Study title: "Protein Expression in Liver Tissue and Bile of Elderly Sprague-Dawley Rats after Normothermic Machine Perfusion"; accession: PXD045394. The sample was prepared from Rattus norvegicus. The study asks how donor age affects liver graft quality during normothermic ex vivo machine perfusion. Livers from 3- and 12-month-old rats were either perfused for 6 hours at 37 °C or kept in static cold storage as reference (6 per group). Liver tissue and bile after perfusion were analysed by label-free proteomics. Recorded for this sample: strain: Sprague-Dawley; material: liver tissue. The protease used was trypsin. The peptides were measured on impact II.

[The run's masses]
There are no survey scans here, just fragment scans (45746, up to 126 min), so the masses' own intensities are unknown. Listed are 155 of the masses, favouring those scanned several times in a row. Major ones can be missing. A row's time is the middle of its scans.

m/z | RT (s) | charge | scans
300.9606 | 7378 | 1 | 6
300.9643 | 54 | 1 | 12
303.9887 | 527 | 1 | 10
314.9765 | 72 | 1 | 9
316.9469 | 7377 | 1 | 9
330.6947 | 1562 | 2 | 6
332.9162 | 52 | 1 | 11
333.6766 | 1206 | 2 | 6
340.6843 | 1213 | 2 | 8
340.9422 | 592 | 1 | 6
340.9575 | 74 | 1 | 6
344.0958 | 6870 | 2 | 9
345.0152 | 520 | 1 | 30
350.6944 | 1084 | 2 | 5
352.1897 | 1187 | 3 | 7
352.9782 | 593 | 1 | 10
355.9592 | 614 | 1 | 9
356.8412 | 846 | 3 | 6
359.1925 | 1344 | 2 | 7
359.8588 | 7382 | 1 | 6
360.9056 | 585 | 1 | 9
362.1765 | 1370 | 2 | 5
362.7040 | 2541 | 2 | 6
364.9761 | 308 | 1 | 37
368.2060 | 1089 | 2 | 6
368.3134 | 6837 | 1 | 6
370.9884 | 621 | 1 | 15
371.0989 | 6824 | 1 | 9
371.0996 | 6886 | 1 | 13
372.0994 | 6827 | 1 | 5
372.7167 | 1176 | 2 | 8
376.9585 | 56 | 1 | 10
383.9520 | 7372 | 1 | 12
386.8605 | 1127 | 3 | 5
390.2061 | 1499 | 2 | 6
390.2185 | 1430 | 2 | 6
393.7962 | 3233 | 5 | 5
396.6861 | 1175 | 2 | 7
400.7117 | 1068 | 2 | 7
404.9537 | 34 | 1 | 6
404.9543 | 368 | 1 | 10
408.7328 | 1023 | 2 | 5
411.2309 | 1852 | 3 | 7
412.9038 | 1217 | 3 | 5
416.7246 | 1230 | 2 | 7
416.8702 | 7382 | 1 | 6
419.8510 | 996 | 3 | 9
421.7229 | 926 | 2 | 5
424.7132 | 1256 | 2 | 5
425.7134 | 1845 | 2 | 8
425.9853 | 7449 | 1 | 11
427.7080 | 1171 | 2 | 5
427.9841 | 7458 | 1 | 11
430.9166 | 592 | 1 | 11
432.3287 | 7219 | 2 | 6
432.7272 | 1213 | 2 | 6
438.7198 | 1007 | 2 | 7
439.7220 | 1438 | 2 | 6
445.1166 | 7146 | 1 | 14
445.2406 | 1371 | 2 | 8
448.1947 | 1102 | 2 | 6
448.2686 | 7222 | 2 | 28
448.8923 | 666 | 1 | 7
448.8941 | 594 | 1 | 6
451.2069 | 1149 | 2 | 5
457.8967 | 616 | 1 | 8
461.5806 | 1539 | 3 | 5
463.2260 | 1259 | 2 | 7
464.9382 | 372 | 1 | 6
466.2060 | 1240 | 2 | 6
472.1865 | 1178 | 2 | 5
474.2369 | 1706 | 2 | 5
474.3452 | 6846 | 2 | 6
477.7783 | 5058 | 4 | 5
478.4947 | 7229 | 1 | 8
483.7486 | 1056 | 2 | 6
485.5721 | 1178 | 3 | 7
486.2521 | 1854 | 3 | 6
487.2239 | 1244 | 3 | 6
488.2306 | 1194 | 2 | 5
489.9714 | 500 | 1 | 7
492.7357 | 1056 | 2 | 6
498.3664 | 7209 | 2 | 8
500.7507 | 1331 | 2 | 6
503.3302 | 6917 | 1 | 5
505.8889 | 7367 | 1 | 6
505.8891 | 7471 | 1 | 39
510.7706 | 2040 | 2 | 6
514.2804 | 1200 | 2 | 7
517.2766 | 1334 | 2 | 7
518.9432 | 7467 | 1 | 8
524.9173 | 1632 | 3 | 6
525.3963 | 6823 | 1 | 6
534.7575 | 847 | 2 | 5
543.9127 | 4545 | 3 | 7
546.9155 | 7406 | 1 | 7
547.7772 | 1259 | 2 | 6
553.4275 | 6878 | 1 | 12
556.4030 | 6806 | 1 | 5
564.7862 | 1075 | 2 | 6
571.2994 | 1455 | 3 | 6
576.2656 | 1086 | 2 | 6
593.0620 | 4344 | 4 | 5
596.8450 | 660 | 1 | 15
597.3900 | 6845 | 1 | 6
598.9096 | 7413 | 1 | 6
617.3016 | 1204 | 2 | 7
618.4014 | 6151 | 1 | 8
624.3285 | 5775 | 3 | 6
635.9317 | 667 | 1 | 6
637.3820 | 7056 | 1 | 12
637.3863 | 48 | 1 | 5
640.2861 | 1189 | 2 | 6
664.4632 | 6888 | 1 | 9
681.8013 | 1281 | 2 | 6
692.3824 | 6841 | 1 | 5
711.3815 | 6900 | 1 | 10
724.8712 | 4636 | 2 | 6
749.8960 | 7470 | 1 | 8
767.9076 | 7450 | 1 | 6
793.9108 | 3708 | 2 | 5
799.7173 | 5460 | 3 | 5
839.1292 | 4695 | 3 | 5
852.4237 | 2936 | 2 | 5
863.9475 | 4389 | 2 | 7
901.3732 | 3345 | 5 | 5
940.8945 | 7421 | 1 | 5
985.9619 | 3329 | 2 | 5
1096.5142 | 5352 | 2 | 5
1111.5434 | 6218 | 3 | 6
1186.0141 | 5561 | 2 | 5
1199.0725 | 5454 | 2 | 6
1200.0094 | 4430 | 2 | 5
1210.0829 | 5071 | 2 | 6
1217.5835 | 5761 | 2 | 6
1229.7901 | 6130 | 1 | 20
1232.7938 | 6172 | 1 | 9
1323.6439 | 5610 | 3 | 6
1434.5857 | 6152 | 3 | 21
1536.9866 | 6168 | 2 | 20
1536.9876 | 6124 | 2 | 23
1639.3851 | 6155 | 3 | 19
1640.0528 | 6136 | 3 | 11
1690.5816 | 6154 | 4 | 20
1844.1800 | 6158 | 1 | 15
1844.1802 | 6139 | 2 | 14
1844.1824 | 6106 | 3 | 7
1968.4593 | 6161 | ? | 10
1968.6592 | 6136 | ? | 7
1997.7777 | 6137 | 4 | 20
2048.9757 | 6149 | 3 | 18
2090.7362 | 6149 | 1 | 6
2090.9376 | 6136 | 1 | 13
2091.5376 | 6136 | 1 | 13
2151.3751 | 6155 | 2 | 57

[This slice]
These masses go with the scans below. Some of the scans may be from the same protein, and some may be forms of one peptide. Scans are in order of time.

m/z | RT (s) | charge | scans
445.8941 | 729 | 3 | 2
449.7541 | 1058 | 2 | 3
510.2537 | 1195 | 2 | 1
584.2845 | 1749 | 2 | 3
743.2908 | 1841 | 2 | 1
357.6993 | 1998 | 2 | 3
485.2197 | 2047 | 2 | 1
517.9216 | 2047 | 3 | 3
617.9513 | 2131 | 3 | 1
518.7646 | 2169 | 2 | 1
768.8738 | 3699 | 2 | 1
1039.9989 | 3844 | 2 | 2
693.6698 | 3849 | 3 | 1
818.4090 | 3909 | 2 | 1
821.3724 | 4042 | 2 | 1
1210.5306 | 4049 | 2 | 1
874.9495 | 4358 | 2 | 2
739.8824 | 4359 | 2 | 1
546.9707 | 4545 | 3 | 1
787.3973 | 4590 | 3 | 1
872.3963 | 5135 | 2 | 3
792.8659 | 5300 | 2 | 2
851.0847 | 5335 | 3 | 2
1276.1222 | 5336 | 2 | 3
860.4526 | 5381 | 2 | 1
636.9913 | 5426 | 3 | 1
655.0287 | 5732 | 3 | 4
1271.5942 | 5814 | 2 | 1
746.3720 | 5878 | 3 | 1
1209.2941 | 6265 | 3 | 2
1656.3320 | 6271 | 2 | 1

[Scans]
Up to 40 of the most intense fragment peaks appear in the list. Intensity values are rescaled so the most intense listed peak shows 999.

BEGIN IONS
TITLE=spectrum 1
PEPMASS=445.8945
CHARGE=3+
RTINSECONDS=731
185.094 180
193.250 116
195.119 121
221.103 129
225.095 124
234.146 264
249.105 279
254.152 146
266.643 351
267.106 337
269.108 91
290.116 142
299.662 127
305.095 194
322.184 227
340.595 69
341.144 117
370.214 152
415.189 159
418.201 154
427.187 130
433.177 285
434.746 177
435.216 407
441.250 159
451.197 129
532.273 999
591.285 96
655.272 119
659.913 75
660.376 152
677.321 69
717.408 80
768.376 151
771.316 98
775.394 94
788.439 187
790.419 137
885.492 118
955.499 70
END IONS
What each peak is: y2 at 234.146 | y4 at 435.216 | y5 at 532.273 | y5²⁺ at 266.643 | y6 at 660.376 | y7 at 717.408 | y8 at 788.439 | y9 at 885.492 | b2 at 267.106 | b4 at 451.197 | y4-NH3 at 418.201 | y10-NH3 at 955.499 | b2-H2O at 249.105 | b4-H2O at 433.177 | internal-PS at 185.094 | internal-GKPS at 370.214
Candidate sequences: {"[Acetyl]-SHPSPAGKPSNSK": "90%"}
Source protein: Peptidyl-prolyl cis-trans isomerase D (Ppid, Q6DGG0)

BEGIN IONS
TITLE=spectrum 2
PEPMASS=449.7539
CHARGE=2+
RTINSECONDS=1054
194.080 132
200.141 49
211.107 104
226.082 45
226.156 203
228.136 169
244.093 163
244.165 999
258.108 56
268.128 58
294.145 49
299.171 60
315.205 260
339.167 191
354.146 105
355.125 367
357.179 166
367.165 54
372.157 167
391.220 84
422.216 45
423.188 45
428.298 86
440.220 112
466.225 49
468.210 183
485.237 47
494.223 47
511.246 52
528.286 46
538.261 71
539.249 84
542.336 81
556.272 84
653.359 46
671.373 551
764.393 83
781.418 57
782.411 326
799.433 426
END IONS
What each peak is: y2 at 244.165 | y3 at 315.205 | y4 at 428.298 | y5 at 542.336 | y6 at 671.373 | y7 at 799.433 | b2 at 228.136 | b3 at 357.179 | y2-H2O at 226.156 | y6-H2O at 653.359 | y7-H2O at 781.418 | y7-NH3 at 782.411 | y7-H2O²⁺ at 391.220 | b2-NH3 at 211.107 | b3-H2O at 339.167 | a2 at 200.141 | internal-EN-H2O at 226.082 | internal-EN at 244.093 | internal-QE at 258.108 | internal-NLA at 299.171 | internal-QEN-H2O at 354.146 | internal-QEN at 372.157 | internal-QENL at 485.237
Candidate sequences: {"VQENLAPK": "99%"}
Source protein: Isovaleryl-CoA dehydrogenase, mitochondrial (Ivd, P12007)

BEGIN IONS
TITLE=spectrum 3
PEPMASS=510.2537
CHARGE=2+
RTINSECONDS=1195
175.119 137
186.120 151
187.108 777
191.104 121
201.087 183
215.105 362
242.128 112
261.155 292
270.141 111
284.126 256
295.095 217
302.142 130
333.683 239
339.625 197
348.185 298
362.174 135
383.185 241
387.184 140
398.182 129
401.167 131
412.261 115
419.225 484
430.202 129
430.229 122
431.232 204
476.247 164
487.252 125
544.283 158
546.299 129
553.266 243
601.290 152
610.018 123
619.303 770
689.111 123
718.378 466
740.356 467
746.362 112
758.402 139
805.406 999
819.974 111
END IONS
What each peak is: y3 at 261.155 | y4 at 348.185 | y5 at 419.225 | y7 at 619.303 | y8 at 718.378 | y9 at 805.406 | b2 at 215.105 | b6 at 601.290 | b3-H2O at 284.126 | a2 at 187.108 | internal-EA at 201.087
Candidate sequences: {"DVSVEAASGGK": "99%"}
Source protein: Dihydrolipoyl dehydrogenase, mitochondrial (Dld, Q6P6R2)

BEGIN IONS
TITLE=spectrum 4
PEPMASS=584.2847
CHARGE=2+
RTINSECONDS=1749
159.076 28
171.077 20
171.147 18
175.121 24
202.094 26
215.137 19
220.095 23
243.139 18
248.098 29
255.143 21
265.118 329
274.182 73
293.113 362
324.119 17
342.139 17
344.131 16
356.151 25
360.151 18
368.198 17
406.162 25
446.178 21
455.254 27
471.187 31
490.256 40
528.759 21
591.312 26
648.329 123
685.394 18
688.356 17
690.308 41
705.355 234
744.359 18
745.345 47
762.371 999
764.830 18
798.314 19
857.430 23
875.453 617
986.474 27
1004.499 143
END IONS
What each peak is: y1 at 175.121 | y4 at 490.256 | y5 at 591.312 | y6 at 648.329 | y7 at 705.355 | y8 at 762.371 | y9 at 875.453 | y10 at 1004.499 | b2 at 293.113 | y8-H2O at 744.359 | y8-NH3 at 745.345 | y10-H2O at 986.474 | a2 at 265.118 | internal-GT at 159.076
Candidate sequences: {"YEIGGGTSEVR": "99%"}
Source protein: Isovaleryl-CoA dehydrogenase, mitochondrial (Ivd, P12007)

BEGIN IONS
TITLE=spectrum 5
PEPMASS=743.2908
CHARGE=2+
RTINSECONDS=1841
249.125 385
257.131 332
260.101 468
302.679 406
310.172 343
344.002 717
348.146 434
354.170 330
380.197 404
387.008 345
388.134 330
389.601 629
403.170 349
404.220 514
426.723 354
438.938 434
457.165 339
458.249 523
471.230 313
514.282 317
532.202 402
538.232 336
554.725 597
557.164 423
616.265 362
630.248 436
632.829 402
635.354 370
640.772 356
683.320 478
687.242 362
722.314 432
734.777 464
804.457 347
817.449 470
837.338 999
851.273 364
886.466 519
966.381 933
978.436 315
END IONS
What each peak is: y6 at 722.314 | y7 at 837.338 | y8 at 966.381 | y9-H2O²⁺ at 532.202 | precursor-NH3²⁺ at 734.777
Candidate sequences: {"QFEDEDGEEMTR": "90%"}
Source protein: Apoptotic chromatin condensation inducer in the nucleus (Acin1, E9PST5)

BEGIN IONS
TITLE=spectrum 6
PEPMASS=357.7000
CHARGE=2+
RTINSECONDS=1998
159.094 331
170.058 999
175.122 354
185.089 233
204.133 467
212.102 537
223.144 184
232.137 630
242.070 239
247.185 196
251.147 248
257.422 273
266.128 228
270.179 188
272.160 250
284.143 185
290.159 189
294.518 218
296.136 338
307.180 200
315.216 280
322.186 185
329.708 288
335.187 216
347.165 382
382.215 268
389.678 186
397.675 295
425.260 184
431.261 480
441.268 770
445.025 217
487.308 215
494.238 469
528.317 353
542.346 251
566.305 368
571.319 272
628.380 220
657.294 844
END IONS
What each peak is: y2 at 204.133 | y5 at 431.261 | y6 at 528.317 | b2 at 284.143 | b2-H2O at 266.128 | imm. W at 159.094
Candidate sequences: {"WPGGLGK": "90%"}
Source protein: Peroxisomal acyl-coenzyme A oxidase 1 (Acox1, P07872)

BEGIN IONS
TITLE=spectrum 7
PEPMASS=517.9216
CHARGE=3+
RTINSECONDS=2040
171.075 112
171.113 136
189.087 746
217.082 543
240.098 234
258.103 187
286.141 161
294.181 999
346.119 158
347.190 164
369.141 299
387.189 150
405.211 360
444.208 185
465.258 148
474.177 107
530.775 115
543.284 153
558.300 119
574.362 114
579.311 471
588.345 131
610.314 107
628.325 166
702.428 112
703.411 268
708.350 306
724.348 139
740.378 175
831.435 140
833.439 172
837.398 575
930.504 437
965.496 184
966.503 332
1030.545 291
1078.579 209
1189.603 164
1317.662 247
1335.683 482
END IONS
What each peak is: y2 at 294.181 | y5 at 579.311 | y6 at 708.350 | y7 at 837.398 | y8 at 965.496 | y9 at 1078.579 | y11 at 1335.683 | b2 at 217.082 | b3 at 346.119 | b4 at 474.177 | y3-H2O at 405.211 | y10-NH3 at 1189.603 | y11-H2O at 1317.662 | y12-NH3²⁺ at 724.348 | a2 at 189.087 | internal-EGV at 286.141 | internal-KEE at 387.189 | internal-KEEG at 444.208
Candidate sequences: {"SEEQLKEEGVEFK": "99%"}
Source protein: Dihydrolipoyl dehydrogenase, mitochondrial (Dld, Q6P6R2)

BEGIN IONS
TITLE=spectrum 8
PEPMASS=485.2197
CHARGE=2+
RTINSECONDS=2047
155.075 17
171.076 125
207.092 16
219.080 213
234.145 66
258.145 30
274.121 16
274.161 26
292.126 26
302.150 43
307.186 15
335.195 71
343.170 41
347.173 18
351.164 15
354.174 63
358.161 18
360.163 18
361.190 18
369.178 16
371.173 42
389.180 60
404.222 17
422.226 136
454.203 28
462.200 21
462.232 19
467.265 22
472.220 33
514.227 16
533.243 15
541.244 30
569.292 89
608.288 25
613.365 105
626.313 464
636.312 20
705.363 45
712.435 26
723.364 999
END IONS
What each peak is: y2 at 234.145 | y3 at 335.195 | y4 at 422.226 | y5 at 569.292 | y6 at 626.313 | y7 at 723.364 | y4-H2O at 404.222 | y7-H2O at 705.363 | a2 at 219.080 | internal-PGF at 302.150 | internal-PGFS at 389.180
Candidate sequences: {"DMPGFSTSK": "99%"}
Source protein: Isovaleryl-CoA dehydrogenase, mitochondrial (Ivd, P12007)

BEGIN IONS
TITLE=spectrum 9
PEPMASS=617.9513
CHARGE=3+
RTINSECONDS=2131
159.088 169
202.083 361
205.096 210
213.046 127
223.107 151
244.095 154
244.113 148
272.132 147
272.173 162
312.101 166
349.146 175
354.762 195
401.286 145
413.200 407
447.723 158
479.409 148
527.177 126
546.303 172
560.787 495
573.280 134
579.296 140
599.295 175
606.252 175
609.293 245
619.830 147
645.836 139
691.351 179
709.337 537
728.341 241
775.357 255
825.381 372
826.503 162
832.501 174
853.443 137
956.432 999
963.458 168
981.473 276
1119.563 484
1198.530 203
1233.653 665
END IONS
What each peak is: none made
Candidate sequences: unidentified

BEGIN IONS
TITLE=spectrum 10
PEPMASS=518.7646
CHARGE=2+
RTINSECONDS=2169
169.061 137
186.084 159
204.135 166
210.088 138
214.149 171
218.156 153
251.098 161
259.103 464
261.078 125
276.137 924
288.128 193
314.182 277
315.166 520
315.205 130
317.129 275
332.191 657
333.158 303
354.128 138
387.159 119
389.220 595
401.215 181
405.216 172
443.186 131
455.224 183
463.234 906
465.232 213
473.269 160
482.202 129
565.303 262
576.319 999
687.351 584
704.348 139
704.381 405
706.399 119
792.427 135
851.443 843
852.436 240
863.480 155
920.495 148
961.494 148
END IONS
What each peak is: y2 at 204.135 | y3 at 332.191 | y4 at 463.234 | y5 at 576.319 | y6 at 704.381 | y7 at 851.443 | b2 at 186.084 | b3 at 333.158 | y3-H2O at 314.182 | y3-NH3 at 315.166 | y6-NH3 at 687.351 | b2-NH3 at 169.061 | internal-QF at 276.137 | internal-MQG at 317.129 | internal-FQL at 389.220
Candidate sequences: {"GQFQLMQGK": "99%"}
Source protein: Isovaleryl-CoA dehydrogenase, mitochondrial (Ivd, P12007)

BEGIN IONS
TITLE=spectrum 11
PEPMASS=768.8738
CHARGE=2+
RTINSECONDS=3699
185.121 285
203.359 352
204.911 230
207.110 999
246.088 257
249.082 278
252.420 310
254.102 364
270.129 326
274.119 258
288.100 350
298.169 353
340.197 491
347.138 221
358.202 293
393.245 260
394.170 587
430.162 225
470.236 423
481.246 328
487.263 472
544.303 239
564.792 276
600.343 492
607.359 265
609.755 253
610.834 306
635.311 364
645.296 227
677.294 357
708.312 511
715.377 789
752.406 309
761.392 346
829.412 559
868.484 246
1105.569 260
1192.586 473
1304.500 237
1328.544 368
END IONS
What each peak is: y4 at 487.263 | y5 at 600.343 | y6 at 715.377 | y7 at 829.412 | y9 at 1105.569 | y10 at 1192.586 | b3 at 246.088 | y4-NH3 at 470.236
Candidate sequences: {"GGMVSYLNDLPSQR": "99%"}
Source protein: Peroxisomal acyl-coenzyme A oxidase 1 (Acox1, P07872)

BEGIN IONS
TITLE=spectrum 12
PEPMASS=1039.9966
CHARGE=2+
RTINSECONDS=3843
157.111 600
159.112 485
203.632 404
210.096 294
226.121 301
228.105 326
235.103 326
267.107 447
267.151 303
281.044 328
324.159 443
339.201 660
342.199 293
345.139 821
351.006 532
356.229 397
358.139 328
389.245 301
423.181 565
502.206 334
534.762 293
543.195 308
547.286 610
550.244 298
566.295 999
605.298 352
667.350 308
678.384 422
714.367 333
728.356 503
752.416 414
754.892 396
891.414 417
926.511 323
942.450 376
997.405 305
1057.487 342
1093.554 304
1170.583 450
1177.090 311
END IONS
What each peak is: y4 at 566.295 | y5 at 667.350 | y7 at 942.450 | y8 at 1057.487 | y9 at 1170.583 | y12²⁺ at 754.892 | b3 at 345.139 | b8-H2O at 891.414 | internal-PQI at 339.201 | internal-PEPQIL at 678.384
Candidate sequences: {"QSEPEPQILDFQTQQYK": "90%"}
Source protein: Peroxisomal acyl-coenzyme A oxidase 1 (Acox1, P07872)

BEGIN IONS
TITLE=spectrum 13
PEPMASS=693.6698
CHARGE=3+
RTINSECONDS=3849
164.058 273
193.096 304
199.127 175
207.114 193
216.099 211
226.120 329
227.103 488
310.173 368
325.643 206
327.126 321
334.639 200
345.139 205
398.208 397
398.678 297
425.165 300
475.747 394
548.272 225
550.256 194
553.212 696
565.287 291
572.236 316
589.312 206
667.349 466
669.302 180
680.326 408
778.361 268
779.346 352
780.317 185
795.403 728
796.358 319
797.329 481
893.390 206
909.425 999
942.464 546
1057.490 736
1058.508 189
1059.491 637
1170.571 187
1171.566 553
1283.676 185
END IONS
The same neutral mass as scan 12, in a different charge state and at about the same time. Recurring here: scan 12's b3, y5, y7, y8 and y9.
What each peak is: y2 at 310.173 | y5 at 667.349 | y6 at 795.403 | y6²⁺ at 398.208 | y7 at 942.464 | y8 at 1057.490 | y9 at 1170.571 | y10 at 1283.676 | b2 at 216.099 | b3 at 345.139 | b7 at 796.358 | b8 at 909.425 | y6-NH3 at 778.361 | b3-H2O at 327.126 | b4-NH3 at 425.165 | internal-PQ at 226.120 | internal-EP at 227.103
Candidate sequences: {"QSEPEPQILDFQTQQYK": "99%"}
Source protein: Peroxisomal acyl-coenzyme A oxidase 1 (Acox1, P07872)

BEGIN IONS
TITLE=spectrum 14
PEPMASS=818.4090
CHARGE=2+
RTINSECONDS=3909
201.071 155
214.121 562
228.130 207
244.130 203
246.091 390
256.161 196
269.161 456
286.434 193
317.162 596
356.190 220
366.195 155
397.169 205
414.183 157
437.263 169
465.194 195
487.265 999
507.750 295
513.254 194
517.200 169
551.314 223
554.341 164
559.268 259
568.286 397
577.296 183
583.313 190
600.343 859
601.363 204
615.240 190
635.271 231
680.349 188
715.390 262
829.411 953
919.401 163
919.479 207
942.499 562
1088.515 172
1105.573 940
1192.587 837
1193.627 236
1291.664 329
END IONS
Against scan 11, the neutral mass is about 99.07 Da heavier. Shared peaks include scan 11's y4, y5, y7, y9 and y10.
What each peak is: y4 at 487.265 | y5 at 600.343 | y7 at 829.411 | y8 at 942.499 | y9 at 1105.573 | y10 at 1192.587 | y11 at 1291.664 | b3 at 214.121 | y5-NH3 at 583.313 | b6-H2O at 513.254 | internal-GGM at 246.091
Candidate sequences: {"VGGMVSYLNDLPSQR": "99%"}
Source protein: Peroxisomal acyl-coenzyme A oxidase 1 (Acox1, P07872)

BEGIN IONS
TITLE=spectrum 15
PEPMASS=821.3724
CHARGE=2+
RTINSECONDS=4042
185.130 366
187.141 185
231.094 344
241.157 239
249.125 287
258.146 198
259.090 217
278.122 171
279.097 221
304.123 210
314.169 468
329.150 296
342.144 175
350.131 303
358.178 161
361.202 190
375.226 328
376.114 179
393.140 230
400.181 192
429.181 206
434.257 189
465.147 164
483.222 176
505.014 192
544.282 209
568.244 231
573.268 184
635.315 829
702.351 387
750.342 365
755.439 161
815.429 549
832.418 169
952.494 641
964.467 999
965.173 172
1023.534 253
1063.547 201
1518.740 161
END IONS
What each peak is: y5 at 635.315 | y6 at 750.342 | y8 at 964.467 | y9 at 1063.547 | b3 at 350.131 | internal-DME at 376.114 | internal-YDN at 393.140
Candidate sequences: {"DAYDNVTIDMELSR": "90%"}
Source protein: Proline dehydrogenase (Prodh, F1MAR6)

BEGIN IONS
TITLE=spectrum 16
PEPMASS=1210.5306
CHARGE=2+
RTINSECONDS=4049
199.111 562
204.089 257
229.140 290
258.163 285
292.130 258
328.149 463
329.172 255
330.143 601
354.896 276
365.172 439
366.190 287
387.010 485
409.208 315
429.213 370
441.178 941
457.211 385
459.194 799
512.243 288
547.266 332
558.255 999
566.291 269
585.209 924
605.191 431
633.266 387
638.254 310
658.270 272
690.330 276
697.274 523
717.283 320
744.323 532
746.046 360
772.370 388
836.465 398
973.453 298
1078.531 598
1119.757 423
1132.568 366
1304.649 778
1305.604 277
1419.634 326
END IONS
What each peak is: y12 at 1419.634 | b3 at 328.149 | b4 at 459.194 | b5 at 558.255 | b4-H2O at 441.178 | a2 at 199.111
Candidate sequences: {"EPTMVWQEDPEPEDENLYAK": "60%"}
Source protein: NADH dehydrogenase [ubiquinone] 1 beta subcomplex subunit 11, mitochondrial (Ndufb11, A6JZT7), if the peptide is right

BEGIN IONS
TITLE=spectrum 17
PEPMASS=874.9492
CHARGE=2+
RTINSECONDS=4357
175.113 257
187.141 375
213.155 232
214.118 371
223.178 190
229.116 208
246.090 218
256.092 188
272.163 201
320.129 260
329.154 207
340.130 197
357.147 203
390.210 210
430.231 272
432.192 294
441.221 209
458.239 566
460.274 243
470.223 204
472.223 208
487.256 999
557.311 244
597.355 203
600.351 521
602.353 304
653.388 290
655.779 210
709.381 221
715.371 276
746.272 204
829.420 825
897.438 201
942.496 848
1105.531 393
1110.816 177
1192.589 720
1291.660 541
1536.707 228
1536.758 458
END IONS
Compared with scan 14, this peptide measures about 113.08 Da heavier. Recurring here: that scan's y4, y5, y7, y8, y10 and y11.
What each peak is: y3 at 390.210 | y4 at 487.256 | y5 at 600.351 | y6 at 715.371 | y7 at 829.420 | y8 at 942.496 | y10 at 1192.589 | y11 at 1291.660 | y14 at 1536.758 | b5 at 458.239 | b6 at 557.311 | internal-VGG at 214.118 | internal-DL at 229.116 | internal-GGM at 246.090
Candidate sequences: {"LVGGMVSYLNDLPSQR": "99%"}
Source protein: Peroxisomal acyl-coenzyme A oxidase 1 (Acox1, P07872)

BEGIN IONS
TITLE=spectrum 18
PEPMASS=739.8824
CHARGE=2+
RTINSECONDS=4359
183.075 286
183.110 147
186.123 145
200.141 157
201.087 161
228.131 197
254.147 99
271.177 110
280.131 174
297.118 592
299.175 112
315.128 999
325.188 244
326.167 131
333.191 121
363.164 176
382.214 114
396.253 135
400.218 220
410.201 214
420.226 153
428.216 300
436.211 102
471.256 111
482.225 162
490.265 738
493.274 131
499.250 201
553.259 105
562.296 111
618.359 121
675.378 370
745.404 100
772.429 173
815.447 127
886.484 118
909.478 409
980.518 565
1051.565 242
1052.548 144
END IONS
What each peak is: y2 at 280.131 | y4 at 490.265 | y5 at 618.359 | y6 at 675.378 | y8 at 909.478 | y9 at 980.518 | y10 at 1051.565 | b2 at 201.087 | b3 at 315.128 | b4 at 428.216 | b5 at 499.250 | b2-H2O at 183.075 | b3-H2O at 297.118 | b4-H2O at 410.201 | b5-NH3 at 482.225 | b6-NH3 at 553.259 | a4 at 400.218 | a5 at 471.256 | internal-GK at 186.123 | internal-PIN at 325.188 | internal-FGK at 333.191 | internal-ASFG at 363.164 | internal-SFGK at 420.226
Candidate sequences: {"EANLAASFGKPINF": "99%"}
Source protein: Dihydrolipoyl dehydrogenase, mitochondrial (Dld, Q6P6R2)

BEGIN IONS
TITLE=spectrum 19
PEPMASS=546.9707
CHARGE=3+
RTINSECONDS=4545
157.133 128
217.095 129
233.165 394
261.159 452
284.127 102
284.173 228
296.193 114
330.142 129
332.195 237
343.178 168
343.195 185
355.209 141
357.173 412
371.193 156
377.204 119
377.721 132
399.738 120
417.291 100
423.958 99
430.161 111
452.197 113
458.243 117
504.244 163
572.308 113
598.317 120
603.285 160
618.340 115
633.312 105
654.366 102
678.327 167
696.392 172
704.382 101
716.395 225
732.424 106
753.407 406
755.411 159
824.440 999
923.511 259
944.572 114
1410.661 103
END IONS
What each peak is: y2 at 284.173 | y3 at 355.209 | y6 at 696.392 | y7 at 753.407 | y7²⁺ at 377.204 | y8 at 824.440 | y9 at 923.511 | y13²⁺ at 654.366 | b2 at 261.159 | b3 at 332.195 | b7 at 716.395 | a2 at 233.165 | internal-GDVV at 371.193
Candidate sequences: {"IFAIGDVVAGPMLAHK": "99%"}
Source protein: Dihydrolipoyl dehydrogenase, mitochondrial (Dld, Q6P6R2)

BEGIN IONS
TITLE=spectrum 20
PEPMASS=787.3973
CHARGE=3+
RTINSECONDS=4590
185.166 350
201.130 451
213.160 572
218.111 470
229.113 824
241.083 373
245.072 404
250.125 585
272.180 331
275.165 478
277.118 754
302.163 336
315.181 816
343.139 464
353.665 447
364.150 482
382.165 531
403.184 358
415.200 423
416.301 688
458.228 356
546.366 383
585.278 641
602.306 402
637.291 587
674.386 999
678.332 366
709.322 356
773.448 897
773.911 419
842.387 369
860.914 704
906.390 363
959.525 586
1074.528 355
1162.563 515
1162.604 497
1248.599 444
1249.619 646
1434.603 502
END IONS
What each peak is: y3 at 416.301 | y5 at 674.386 | y6 at 773.448 | y7 at 959.525 | y10 at 1248.599 | y14²⁺ at 860.914 | y18²⁺ at 1074.528 | b2 at 213.160 | a2 at 185.166 | internal-WVE at 415.200
Candidate sequences: {"LVEGLQGQTWSSDWVEELRK": "90%"}
Source protein: 2-hydroxyacyl-CoA lyase 2 (Ilvbl, A6K931)

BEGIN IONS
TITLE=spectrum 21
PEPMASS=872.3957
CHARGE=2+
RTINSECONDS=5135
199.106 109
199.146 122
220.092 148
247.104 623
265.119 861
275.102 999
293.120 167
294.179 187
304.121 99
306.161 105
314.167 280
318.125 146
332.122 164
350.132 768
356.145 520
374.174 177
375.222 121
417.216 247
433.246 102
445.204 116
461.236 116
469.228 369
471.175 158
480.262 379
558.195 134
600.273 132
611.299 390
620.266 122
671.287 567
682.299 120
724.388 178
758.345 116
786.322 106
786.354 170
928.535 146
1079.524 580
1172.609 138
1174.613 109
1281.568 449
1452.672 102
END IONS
What each peak is: y2 at 294.179 | y3 at 480.262 | y4 at 611.299 | y5 at 724.388 | y8 at 1079.524 | y10 at 1281.568 | b3 at 350.132 | b2-H2O at 275.102 | b3-H2O at 332.122 | b4-H2O at 445.204 | a2 at 265.119 | internal-MW at 318.125 | internal-PEE at 356.145 | internal-EIM at 374.174 | internal-PEEI at 469.228
Candidate sequences: {"EYGISDPEEIMWFK": "99%"}
Source protein: Peroxisomal acyl-coenzyme A oxidase 1 (Acox1, P07872)

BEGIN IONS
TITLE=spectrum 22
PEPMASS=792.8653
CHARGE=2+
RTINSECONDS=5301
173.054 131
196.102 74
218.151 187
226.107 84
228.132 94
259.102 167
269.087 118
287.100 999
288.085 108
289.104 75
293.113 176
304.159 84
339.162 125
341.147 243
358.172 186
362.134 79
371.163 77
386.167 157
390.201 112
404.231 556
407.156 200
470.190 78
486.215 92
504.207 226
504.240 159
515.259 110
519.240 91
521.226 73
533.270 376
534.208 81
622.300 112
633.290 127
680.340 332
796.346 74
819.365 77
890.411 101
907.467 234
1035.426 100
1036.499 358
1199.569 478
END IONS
What each peak is: y2 at 218.151 | y3 at 404.231 | y4 at 533.270 | y5 at 680.340 | y7 at 907.467 | y8 at 1036.499 | y9 at 1199.569 | b2 at 173.054 | b3 at 287.100 | b4 at 386.167 | y4-H2O at 515.259 | b3-H2O at 269.087 | b9-NH3 at 1035.426 | a3 at 259.102 | a4 at 358.172 | internal-NL at 228.132 | internal-YE at 293.113 | internal-LFE at 390.201 | internal-YEN at 407.156
Candidate sequences: {"DGNVYENLFEWAK": "99%"}
Source protein: Peroxisomal acyl-coenzyme A oxidase 1 (Acox1, P07872)

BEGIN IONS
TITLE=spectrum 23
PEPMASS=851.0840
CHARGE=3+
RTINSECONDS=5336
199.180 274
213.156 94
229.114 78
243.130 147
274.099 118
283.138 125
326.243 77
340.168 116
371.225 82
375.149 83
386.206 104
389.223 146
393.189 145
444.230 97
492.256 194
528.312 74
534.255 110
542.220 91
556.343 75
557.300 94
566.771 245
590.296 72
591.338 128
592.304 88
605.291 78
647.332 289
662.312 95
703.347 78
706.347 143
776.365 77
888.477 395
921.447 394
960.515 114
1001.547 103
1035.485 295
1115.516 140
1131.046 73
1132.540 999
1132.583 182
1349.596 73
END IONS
What each peak is: y3 at 393.189 | y4 at 492.256 | y5 at 591.338 | y6 at 706.347 | y9 at 921.447 | y10 at 1035.485 | y11 at 1132.540 | y11²⁺ at 566.771 | b4 at 371.225 | b6 at 647.332 | b9 at 888.477 | b10 at 1001.547 | y7-NH3 at 776.365 | y11-NH3 at 1115.516 | a2 at 199.180 | internal-PNA at 283.138 | internal-PNAGSD at 542.220
Candidate sequences: {"LISGEFIGALAMSEPNAGSDVVSMR": "90%"}
Source protein: Isovaleryl-CoA dehydrogenase, mitochondrial (Ivd, P12007)

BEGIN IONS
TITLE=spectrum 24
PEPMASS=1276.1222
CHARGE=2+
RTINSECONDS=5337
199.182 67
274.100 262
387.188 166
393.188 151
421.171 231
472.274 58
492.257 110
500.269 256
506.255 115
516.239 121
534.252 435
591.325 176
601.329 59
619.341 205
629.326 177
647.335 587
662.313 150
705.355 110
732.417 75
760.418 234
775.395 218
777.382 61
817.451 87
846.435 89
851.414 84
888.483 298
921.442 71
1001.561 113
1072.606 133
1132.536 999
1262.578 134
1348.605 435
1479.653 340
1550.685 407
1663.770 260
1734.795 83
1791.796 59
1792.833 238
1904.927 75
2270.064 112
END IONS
The same neutral mass as scan 23, at another charge and at about the same time. Shared peaks include that scan's b6, b9, b10, y3, y4, y5, y9 and y11.
What each peak is: y3 at 393.188 | y4 at 492.257 | y5 at 591.325 | y9 at 921.442 | y11 at 1132.536 | y13 at 1348.605 | y14 at 1479.653 | y15 at 1550.685 | y16 at 1663.770 | y17 at 1734.795 | y19 at 1904.927 | b5 at 500.269 | b6 at 647.335 | b7 at 760.418 | b8 at 817.451 | b9 at 888.483 | b10 at 1001.561 | b11 at 1072.606 | b6-H2O at 629.326 | a2 at 199.182 | a5 at 472.274 | a6 at 619.341 | internal-SGE at 274.100 | internal-ISGE at 387.188 | internal-SGEF at 421.171
Candidate sequences: {"LISGEFIGALAMSEPNAGSDVVSMR": "99%"}
Source protein: Isovaleryl-CoA dehydrogenase, mitochondrial (Ivd, P12007)

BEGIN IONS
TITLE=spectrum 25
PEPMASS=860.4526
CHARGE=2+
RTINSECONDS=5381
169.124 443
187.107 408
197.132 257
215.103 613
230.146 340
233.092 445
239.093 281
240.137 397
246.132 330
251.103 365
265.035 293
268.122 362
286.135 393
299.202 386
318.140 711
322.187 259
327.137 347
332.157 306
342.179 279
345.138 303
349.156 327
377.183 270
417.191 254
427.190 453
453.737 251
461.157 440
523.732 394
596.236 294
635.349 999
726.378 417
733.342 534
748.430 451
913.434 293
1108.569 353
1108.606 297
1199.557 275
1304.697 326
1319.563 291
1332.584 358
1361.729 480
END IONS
What each peak is: y5 at 635.349 | y6 at 748.430 | b2 at 197.132 | b3-H2O at 342.179 | b7-H2O at 726.378
Candidate sequences: {"VPYGPVMEVLPYLSR": "60%"}
Source protein: Proline dehydrogenase (Prodh, F1MAR6), if the peptide is right

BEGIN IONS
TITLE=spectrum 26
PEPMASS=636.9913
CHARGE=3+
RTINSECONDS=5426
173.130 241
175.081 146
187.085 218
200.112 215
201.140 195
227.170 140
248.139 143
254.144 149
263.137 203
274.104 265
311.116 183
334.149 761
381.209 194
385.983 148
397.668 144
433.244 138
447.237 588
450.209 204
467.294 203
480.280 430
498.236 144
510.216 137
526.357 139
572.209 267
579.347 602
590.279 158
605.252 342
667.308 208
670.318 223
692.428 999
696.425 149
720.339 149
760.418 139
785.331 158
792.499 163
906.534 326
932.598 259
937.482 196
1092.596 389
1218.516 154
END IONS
What each peak is: y3 at 381.209 | y4 at 480.280 | y5 at 579.347 | y6 at 692.428 | y8 at 906.534 | y10 at 1092.596 | b2 at 334.149 | b3 at 447.237 | b6 at 720.339 | internal-VY at 263.137 | internal-TN[Deamidated]G at 274.104 | internal-VVYA at 433.244
Candidate sequences: {"FWITN[Deamidated]GPDADVLVVYAK": "95%"}
Source protein: Isovaleryl-CoA dehydrogenase, mitochondrial (Ivd, P12007)

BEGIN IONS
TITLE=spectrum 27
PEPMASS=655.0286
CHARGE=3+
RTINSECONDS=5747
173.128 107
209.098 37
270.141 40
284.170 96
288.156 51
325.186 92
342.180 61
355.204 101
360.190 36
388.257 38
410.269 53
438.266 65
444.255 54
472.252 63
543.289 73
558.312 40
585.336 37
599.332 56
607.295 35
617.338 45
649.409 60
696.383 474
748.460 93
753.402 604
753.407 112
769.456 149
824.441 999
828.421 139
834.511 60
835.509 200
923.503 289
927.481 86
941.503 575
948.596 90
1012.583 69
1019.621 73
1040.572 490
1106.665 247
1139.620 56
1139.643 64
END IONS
Against scan 19, this peptide measures about 324.17 Da heavier. Shared peaks include that scan's y2, y3, y6, y7, y8 and y9. Shifted by that mass: that scan's b2 to 585.336 (b5 here), b7 to 1040.572 (b10 here).
What each peak is: y2 at 284.170 | y3 at 355.204 | y5 at 599.332 | y6 at 696.383 | y7 at 753.407 | y8 at 824.441 | y9 at 923.503 | y18³⁺ at 617.338 | b3 at 325.186 | b4 at 438.266 | b5 at 585.336 | b7 at 769.456 | b9 at 941.503 | b10 at 1040.572 | b11 at 1139.643 | a10 at 1012.583 | internal-PNIF at 472.252 | internal-PNIFA at 543.289
Candidate sequences: {"IPNIFAIGDVVAGPMLAHK": "99%"}
Source protein: Dihydrolipoyl dehydrogenase, mitochondrial (Dld, Q6P6R2)

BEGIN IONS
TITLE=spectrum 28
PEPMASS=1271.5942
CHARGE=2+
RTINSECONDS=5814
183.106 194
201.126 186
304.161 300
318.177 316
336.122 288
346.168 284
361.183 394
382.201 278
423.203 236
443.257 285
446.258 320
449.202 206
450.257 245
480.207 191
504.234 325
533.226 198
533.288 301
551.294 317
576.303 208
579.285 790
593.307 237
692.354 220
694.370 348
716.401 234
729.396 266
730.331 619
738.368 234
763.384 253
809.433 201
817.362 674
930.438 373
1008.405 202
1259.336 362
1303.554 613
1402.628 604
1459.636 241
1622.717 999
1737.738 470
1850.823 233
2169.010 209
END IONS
What each peak is: y2 at 304.161 | y4 at 504.234 | y6 at 730.331 | y7 at 817.362 | y8 at 930.438 | y11 at 1303.554 | y12 at 1402.628 | y13 at 1459.636 | y14 at 1622.717 | y15 at 1737.738 | y16 at 1850.823 | b6 at 579.285 | a6 at 551.294 | internal-GFI at 318.177 | internal-FGVG at 361.183 | internal-LDYG at 449.202
Candidate sequences: {"AFGVGFILDYGVEEDLSPEEAER": "99%"}
Source protein: Proline dehydrogenase (Prodh, F1MAR6)

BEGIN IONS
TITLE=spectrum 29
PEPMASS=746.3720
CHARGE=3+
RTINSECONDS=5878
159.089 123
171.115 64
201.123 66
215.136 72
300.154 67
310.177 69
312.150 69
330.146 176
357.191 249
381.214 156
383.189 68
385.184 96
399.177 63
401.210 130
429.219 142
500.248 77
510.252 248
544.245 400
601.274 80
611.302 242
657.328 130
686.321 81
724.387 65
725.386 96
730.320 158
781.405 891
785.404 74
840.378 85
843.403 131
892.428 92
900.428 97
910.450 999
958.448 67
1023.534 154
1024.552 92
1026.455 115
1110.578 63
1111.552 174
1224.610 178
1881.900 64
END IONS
What each peak is: y2 at 310.177 | y3 at 381.214 | y4 at 510.252 | y5 at 611.302 | y6 at 724.387 | y7 at 781.405 | y8 at 910.450 | y9 at 1023.534 | y10 at 1110.578 | y11 at 1224.610 | y16²⁺ at 892.428 | b2 at 171.115 | b3 at 357.191 | b6 at 686.321 | b7 at 785.404 | b8 at 900.428 | internal-SL at 201.123 | internal-LEG at 300.154 | internal-PTM at 330.146 | internal-WPT at 385.184 | internal-PTMV at 429.219 | internal-PTMVD at 544.245 | internal-PTMVDI at 657.328 | imm. W at 159.089
Candidate sequences: {"AVWPTMVDINSLEGLTEAYK": "99%"}
Source protein: Peroxisomal acyl-coenzyme A oxidase 1 (Acox1, P07872)

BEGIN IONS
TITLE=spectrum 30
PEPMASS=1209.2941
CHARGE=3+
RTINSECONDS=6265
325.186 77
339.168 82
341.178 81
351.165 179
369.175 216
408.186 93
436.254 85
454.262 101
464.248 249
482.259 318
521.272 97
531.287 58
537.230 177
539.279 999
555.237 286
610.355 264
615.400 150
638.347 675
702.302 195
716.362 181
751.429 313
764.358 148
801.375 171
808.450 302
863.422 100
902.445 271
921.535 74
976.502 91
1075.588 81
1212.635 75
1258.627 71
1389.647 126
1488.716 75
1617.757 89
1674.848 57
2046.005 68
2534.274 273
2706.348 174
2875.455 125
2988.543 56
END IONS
What each peak is: y6 at 764.358 | y7 at 863.422 | y8 at 976.502 | y9 at 1075.588 | y10 at 1212.635 | y14 at 1674.848 | y19 at 2046.005 | y27 at 2875.455 | y28 at 2988.543 | b4 at 369.175 | b5 at 482.259 | b6 at 539.279 | b7 at 638.347 | b8 at 751.429 | b9 at 808.450 | b10 at 921.535 | y23-NH3²⁺ at 1258.627 | b4-H2O at 351.165 | b5-H2O at 464.248 | b6-H2O at 521.272 | b26-NH3 at 2534.274 | a4 at 341.178 | a5 at 454.262 | a7 at 610.355 | internal-PVQ at 325.186
Candidate sequences: {"[Gln->pyro-Glu]-QLGSLGVLGITAPVQYGGSGLGYLEHVLVMEEISR": "90%"}
Source protein: Isovaleryl-CoA dehydrogenase, mitochondrial (Ivd, P12007)

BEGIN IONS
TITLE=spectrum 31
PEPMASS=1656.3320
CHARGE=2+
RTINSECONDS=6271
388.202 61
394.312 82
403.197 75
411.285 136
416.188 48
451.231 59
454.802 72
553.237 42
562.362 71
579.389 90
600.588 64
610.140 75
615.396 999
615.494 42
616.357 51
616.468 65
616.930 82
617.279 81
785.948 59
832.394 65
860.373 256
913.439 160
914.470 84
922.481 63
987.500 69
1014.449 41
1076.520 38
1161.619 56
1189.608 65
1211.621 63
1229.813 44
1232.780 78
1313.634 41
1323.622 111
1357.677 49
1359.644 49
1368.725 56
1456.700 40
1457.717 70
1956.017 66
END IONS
What each peak is: y7 at 913.439 | y8 at 1076.520 | y9 at 1189.608 | b12 at 1014.449 | b15 at 1357.677 | b16 at 1456.700
Candidate sequences: {"AAMAAAQSGTPGPVFVELPLDVLYPYFMVEK": "60%"}
Source protein: 2-hydroxyacyl-CoA lyase 2 (Ilvbl, A6K931), if the peptide is right

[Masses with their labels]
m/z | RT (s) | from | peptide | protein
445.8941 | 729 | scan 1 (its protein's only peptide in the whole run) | [Acetyl]-SHPSPAGKPSNSK | Ppid (rests on one peptide)
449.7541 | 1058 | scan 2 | VQENLAPK | Ivd
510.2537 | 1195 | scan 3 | DVSVEAASGGK | Dld
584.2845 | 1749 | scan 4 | YEIGGGTSEVR | Ivd
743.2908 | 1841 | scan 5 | QFEDEDGEEMTR | Acin1
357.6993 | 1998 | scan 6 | WPGGLGK | Acox1
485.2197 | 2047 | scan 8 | DMPGFSTSK | Ivd
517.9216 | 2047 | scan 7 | SEEQLKEEGVEFK | Dld
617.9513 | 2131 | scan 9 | no label | -
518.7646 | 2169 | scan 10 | GQFQLMQGK | Ivd
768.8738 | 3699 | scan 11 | GGMVSYLNDLPSQR | Acox1
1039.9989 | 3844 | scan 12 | QSEPEPQILDFQTQQYK | Acox1
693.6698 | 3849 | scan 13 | QSEPEPQILDFQTQQYK | Acox1
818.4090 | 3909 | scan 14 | VGGMVSYLNDLPSQR | Acox1
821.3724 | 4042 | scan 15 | DAYDNVTIDMELSR | Prodh
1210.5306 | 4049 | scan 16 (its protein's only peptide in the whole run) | EPTMVWQEDPEPEDENLYAK (uncertain) | Ndufb11, if the peptide is right (rests on one peptide)
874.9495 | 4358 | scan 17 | LVGGMVSYLNDLPSQR | Acox1
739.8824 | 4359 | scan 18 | EANLAASFGKPINF | Dld
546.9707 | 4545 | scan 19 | IFAIGDVVAGPMLAHK | Dld
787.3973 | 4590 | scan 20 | LVEGLQGQTWSSDWVEELRK | Ilvbl
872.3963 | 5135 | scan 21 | EYGISDPEEIMWFK | Acox1
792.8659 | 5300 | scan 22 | DGNVYENLFEWAK | Acox1
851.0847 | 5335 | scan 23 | LISGEFIGALAMSEPNAGSDVVSMR | Ivd
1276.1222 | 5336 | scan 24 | LISGEFIGALAMSEPNAGSDVVSMR | Ivd
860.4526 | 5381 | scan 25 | VPYGPVMEVLPYLSR (uncertain) | Prodh, if the peptide is right
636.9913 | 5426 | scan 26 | FWITN[Deamidated]GPDADVLVVYAK | Ivd
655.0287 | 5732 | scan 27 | IPNIFAIGDVVAGPMLAHK | Dld
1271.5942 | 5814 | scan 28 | AFGVGFILDYGVEEDLSPEEAER | Prodh
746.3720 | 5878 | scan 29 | AVWPTMVDINSLEGLTEAYK | Acox1
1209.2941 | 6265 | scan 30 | [Gln->pyro-Glu]-QLGSLGVLGITAPVQYGGSGLGYLEHVLVMEEISR | Ivd
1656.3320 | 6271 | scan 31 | AAMAAAQSGTPGPVFVELPLDVLYPYFMVEK (uncertain) | Ilvbl, if the peptide is right

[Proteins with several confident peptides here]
- Scans 2, 4, 8, 10, 23, 24, 26 and 30: 7 peptides of Isovaleryl-CoA dehydrogenase, mitochondrial (Ivd, P12007). These scans cover residues 58-65, 84-118, 154-178, 195-211, 231-239, 318-326 and 401-411 of its 424 residues.
- Scans 3, 7, 18, 19 and 27: 5 peptides of Dihydrolipoyl dehydrogenase, mitochondrial (Dld, Q6P6R2). These scans cover residues 290-300, 347-365, 405-417 and 496-509 of its 509 residues.
- Scans 6, 11, 12, 13, 14, 17, 21, 22 and 29: 8 peptides of Peroxisomal acyl-coenzyme A oxidase 1 (Acox1, P07872). These scans cover residues 76-89, 176-182, 314-330, 447-462, 469-488 and 625-637 of its 661 residues.
- Scans 15 and 28: 2 peptides of Proline dehydrogenase (Prodh, F1MAR6). These scans cover residues 161-183 and 444-457 of its 626 residues. Scan 25 may belong here too.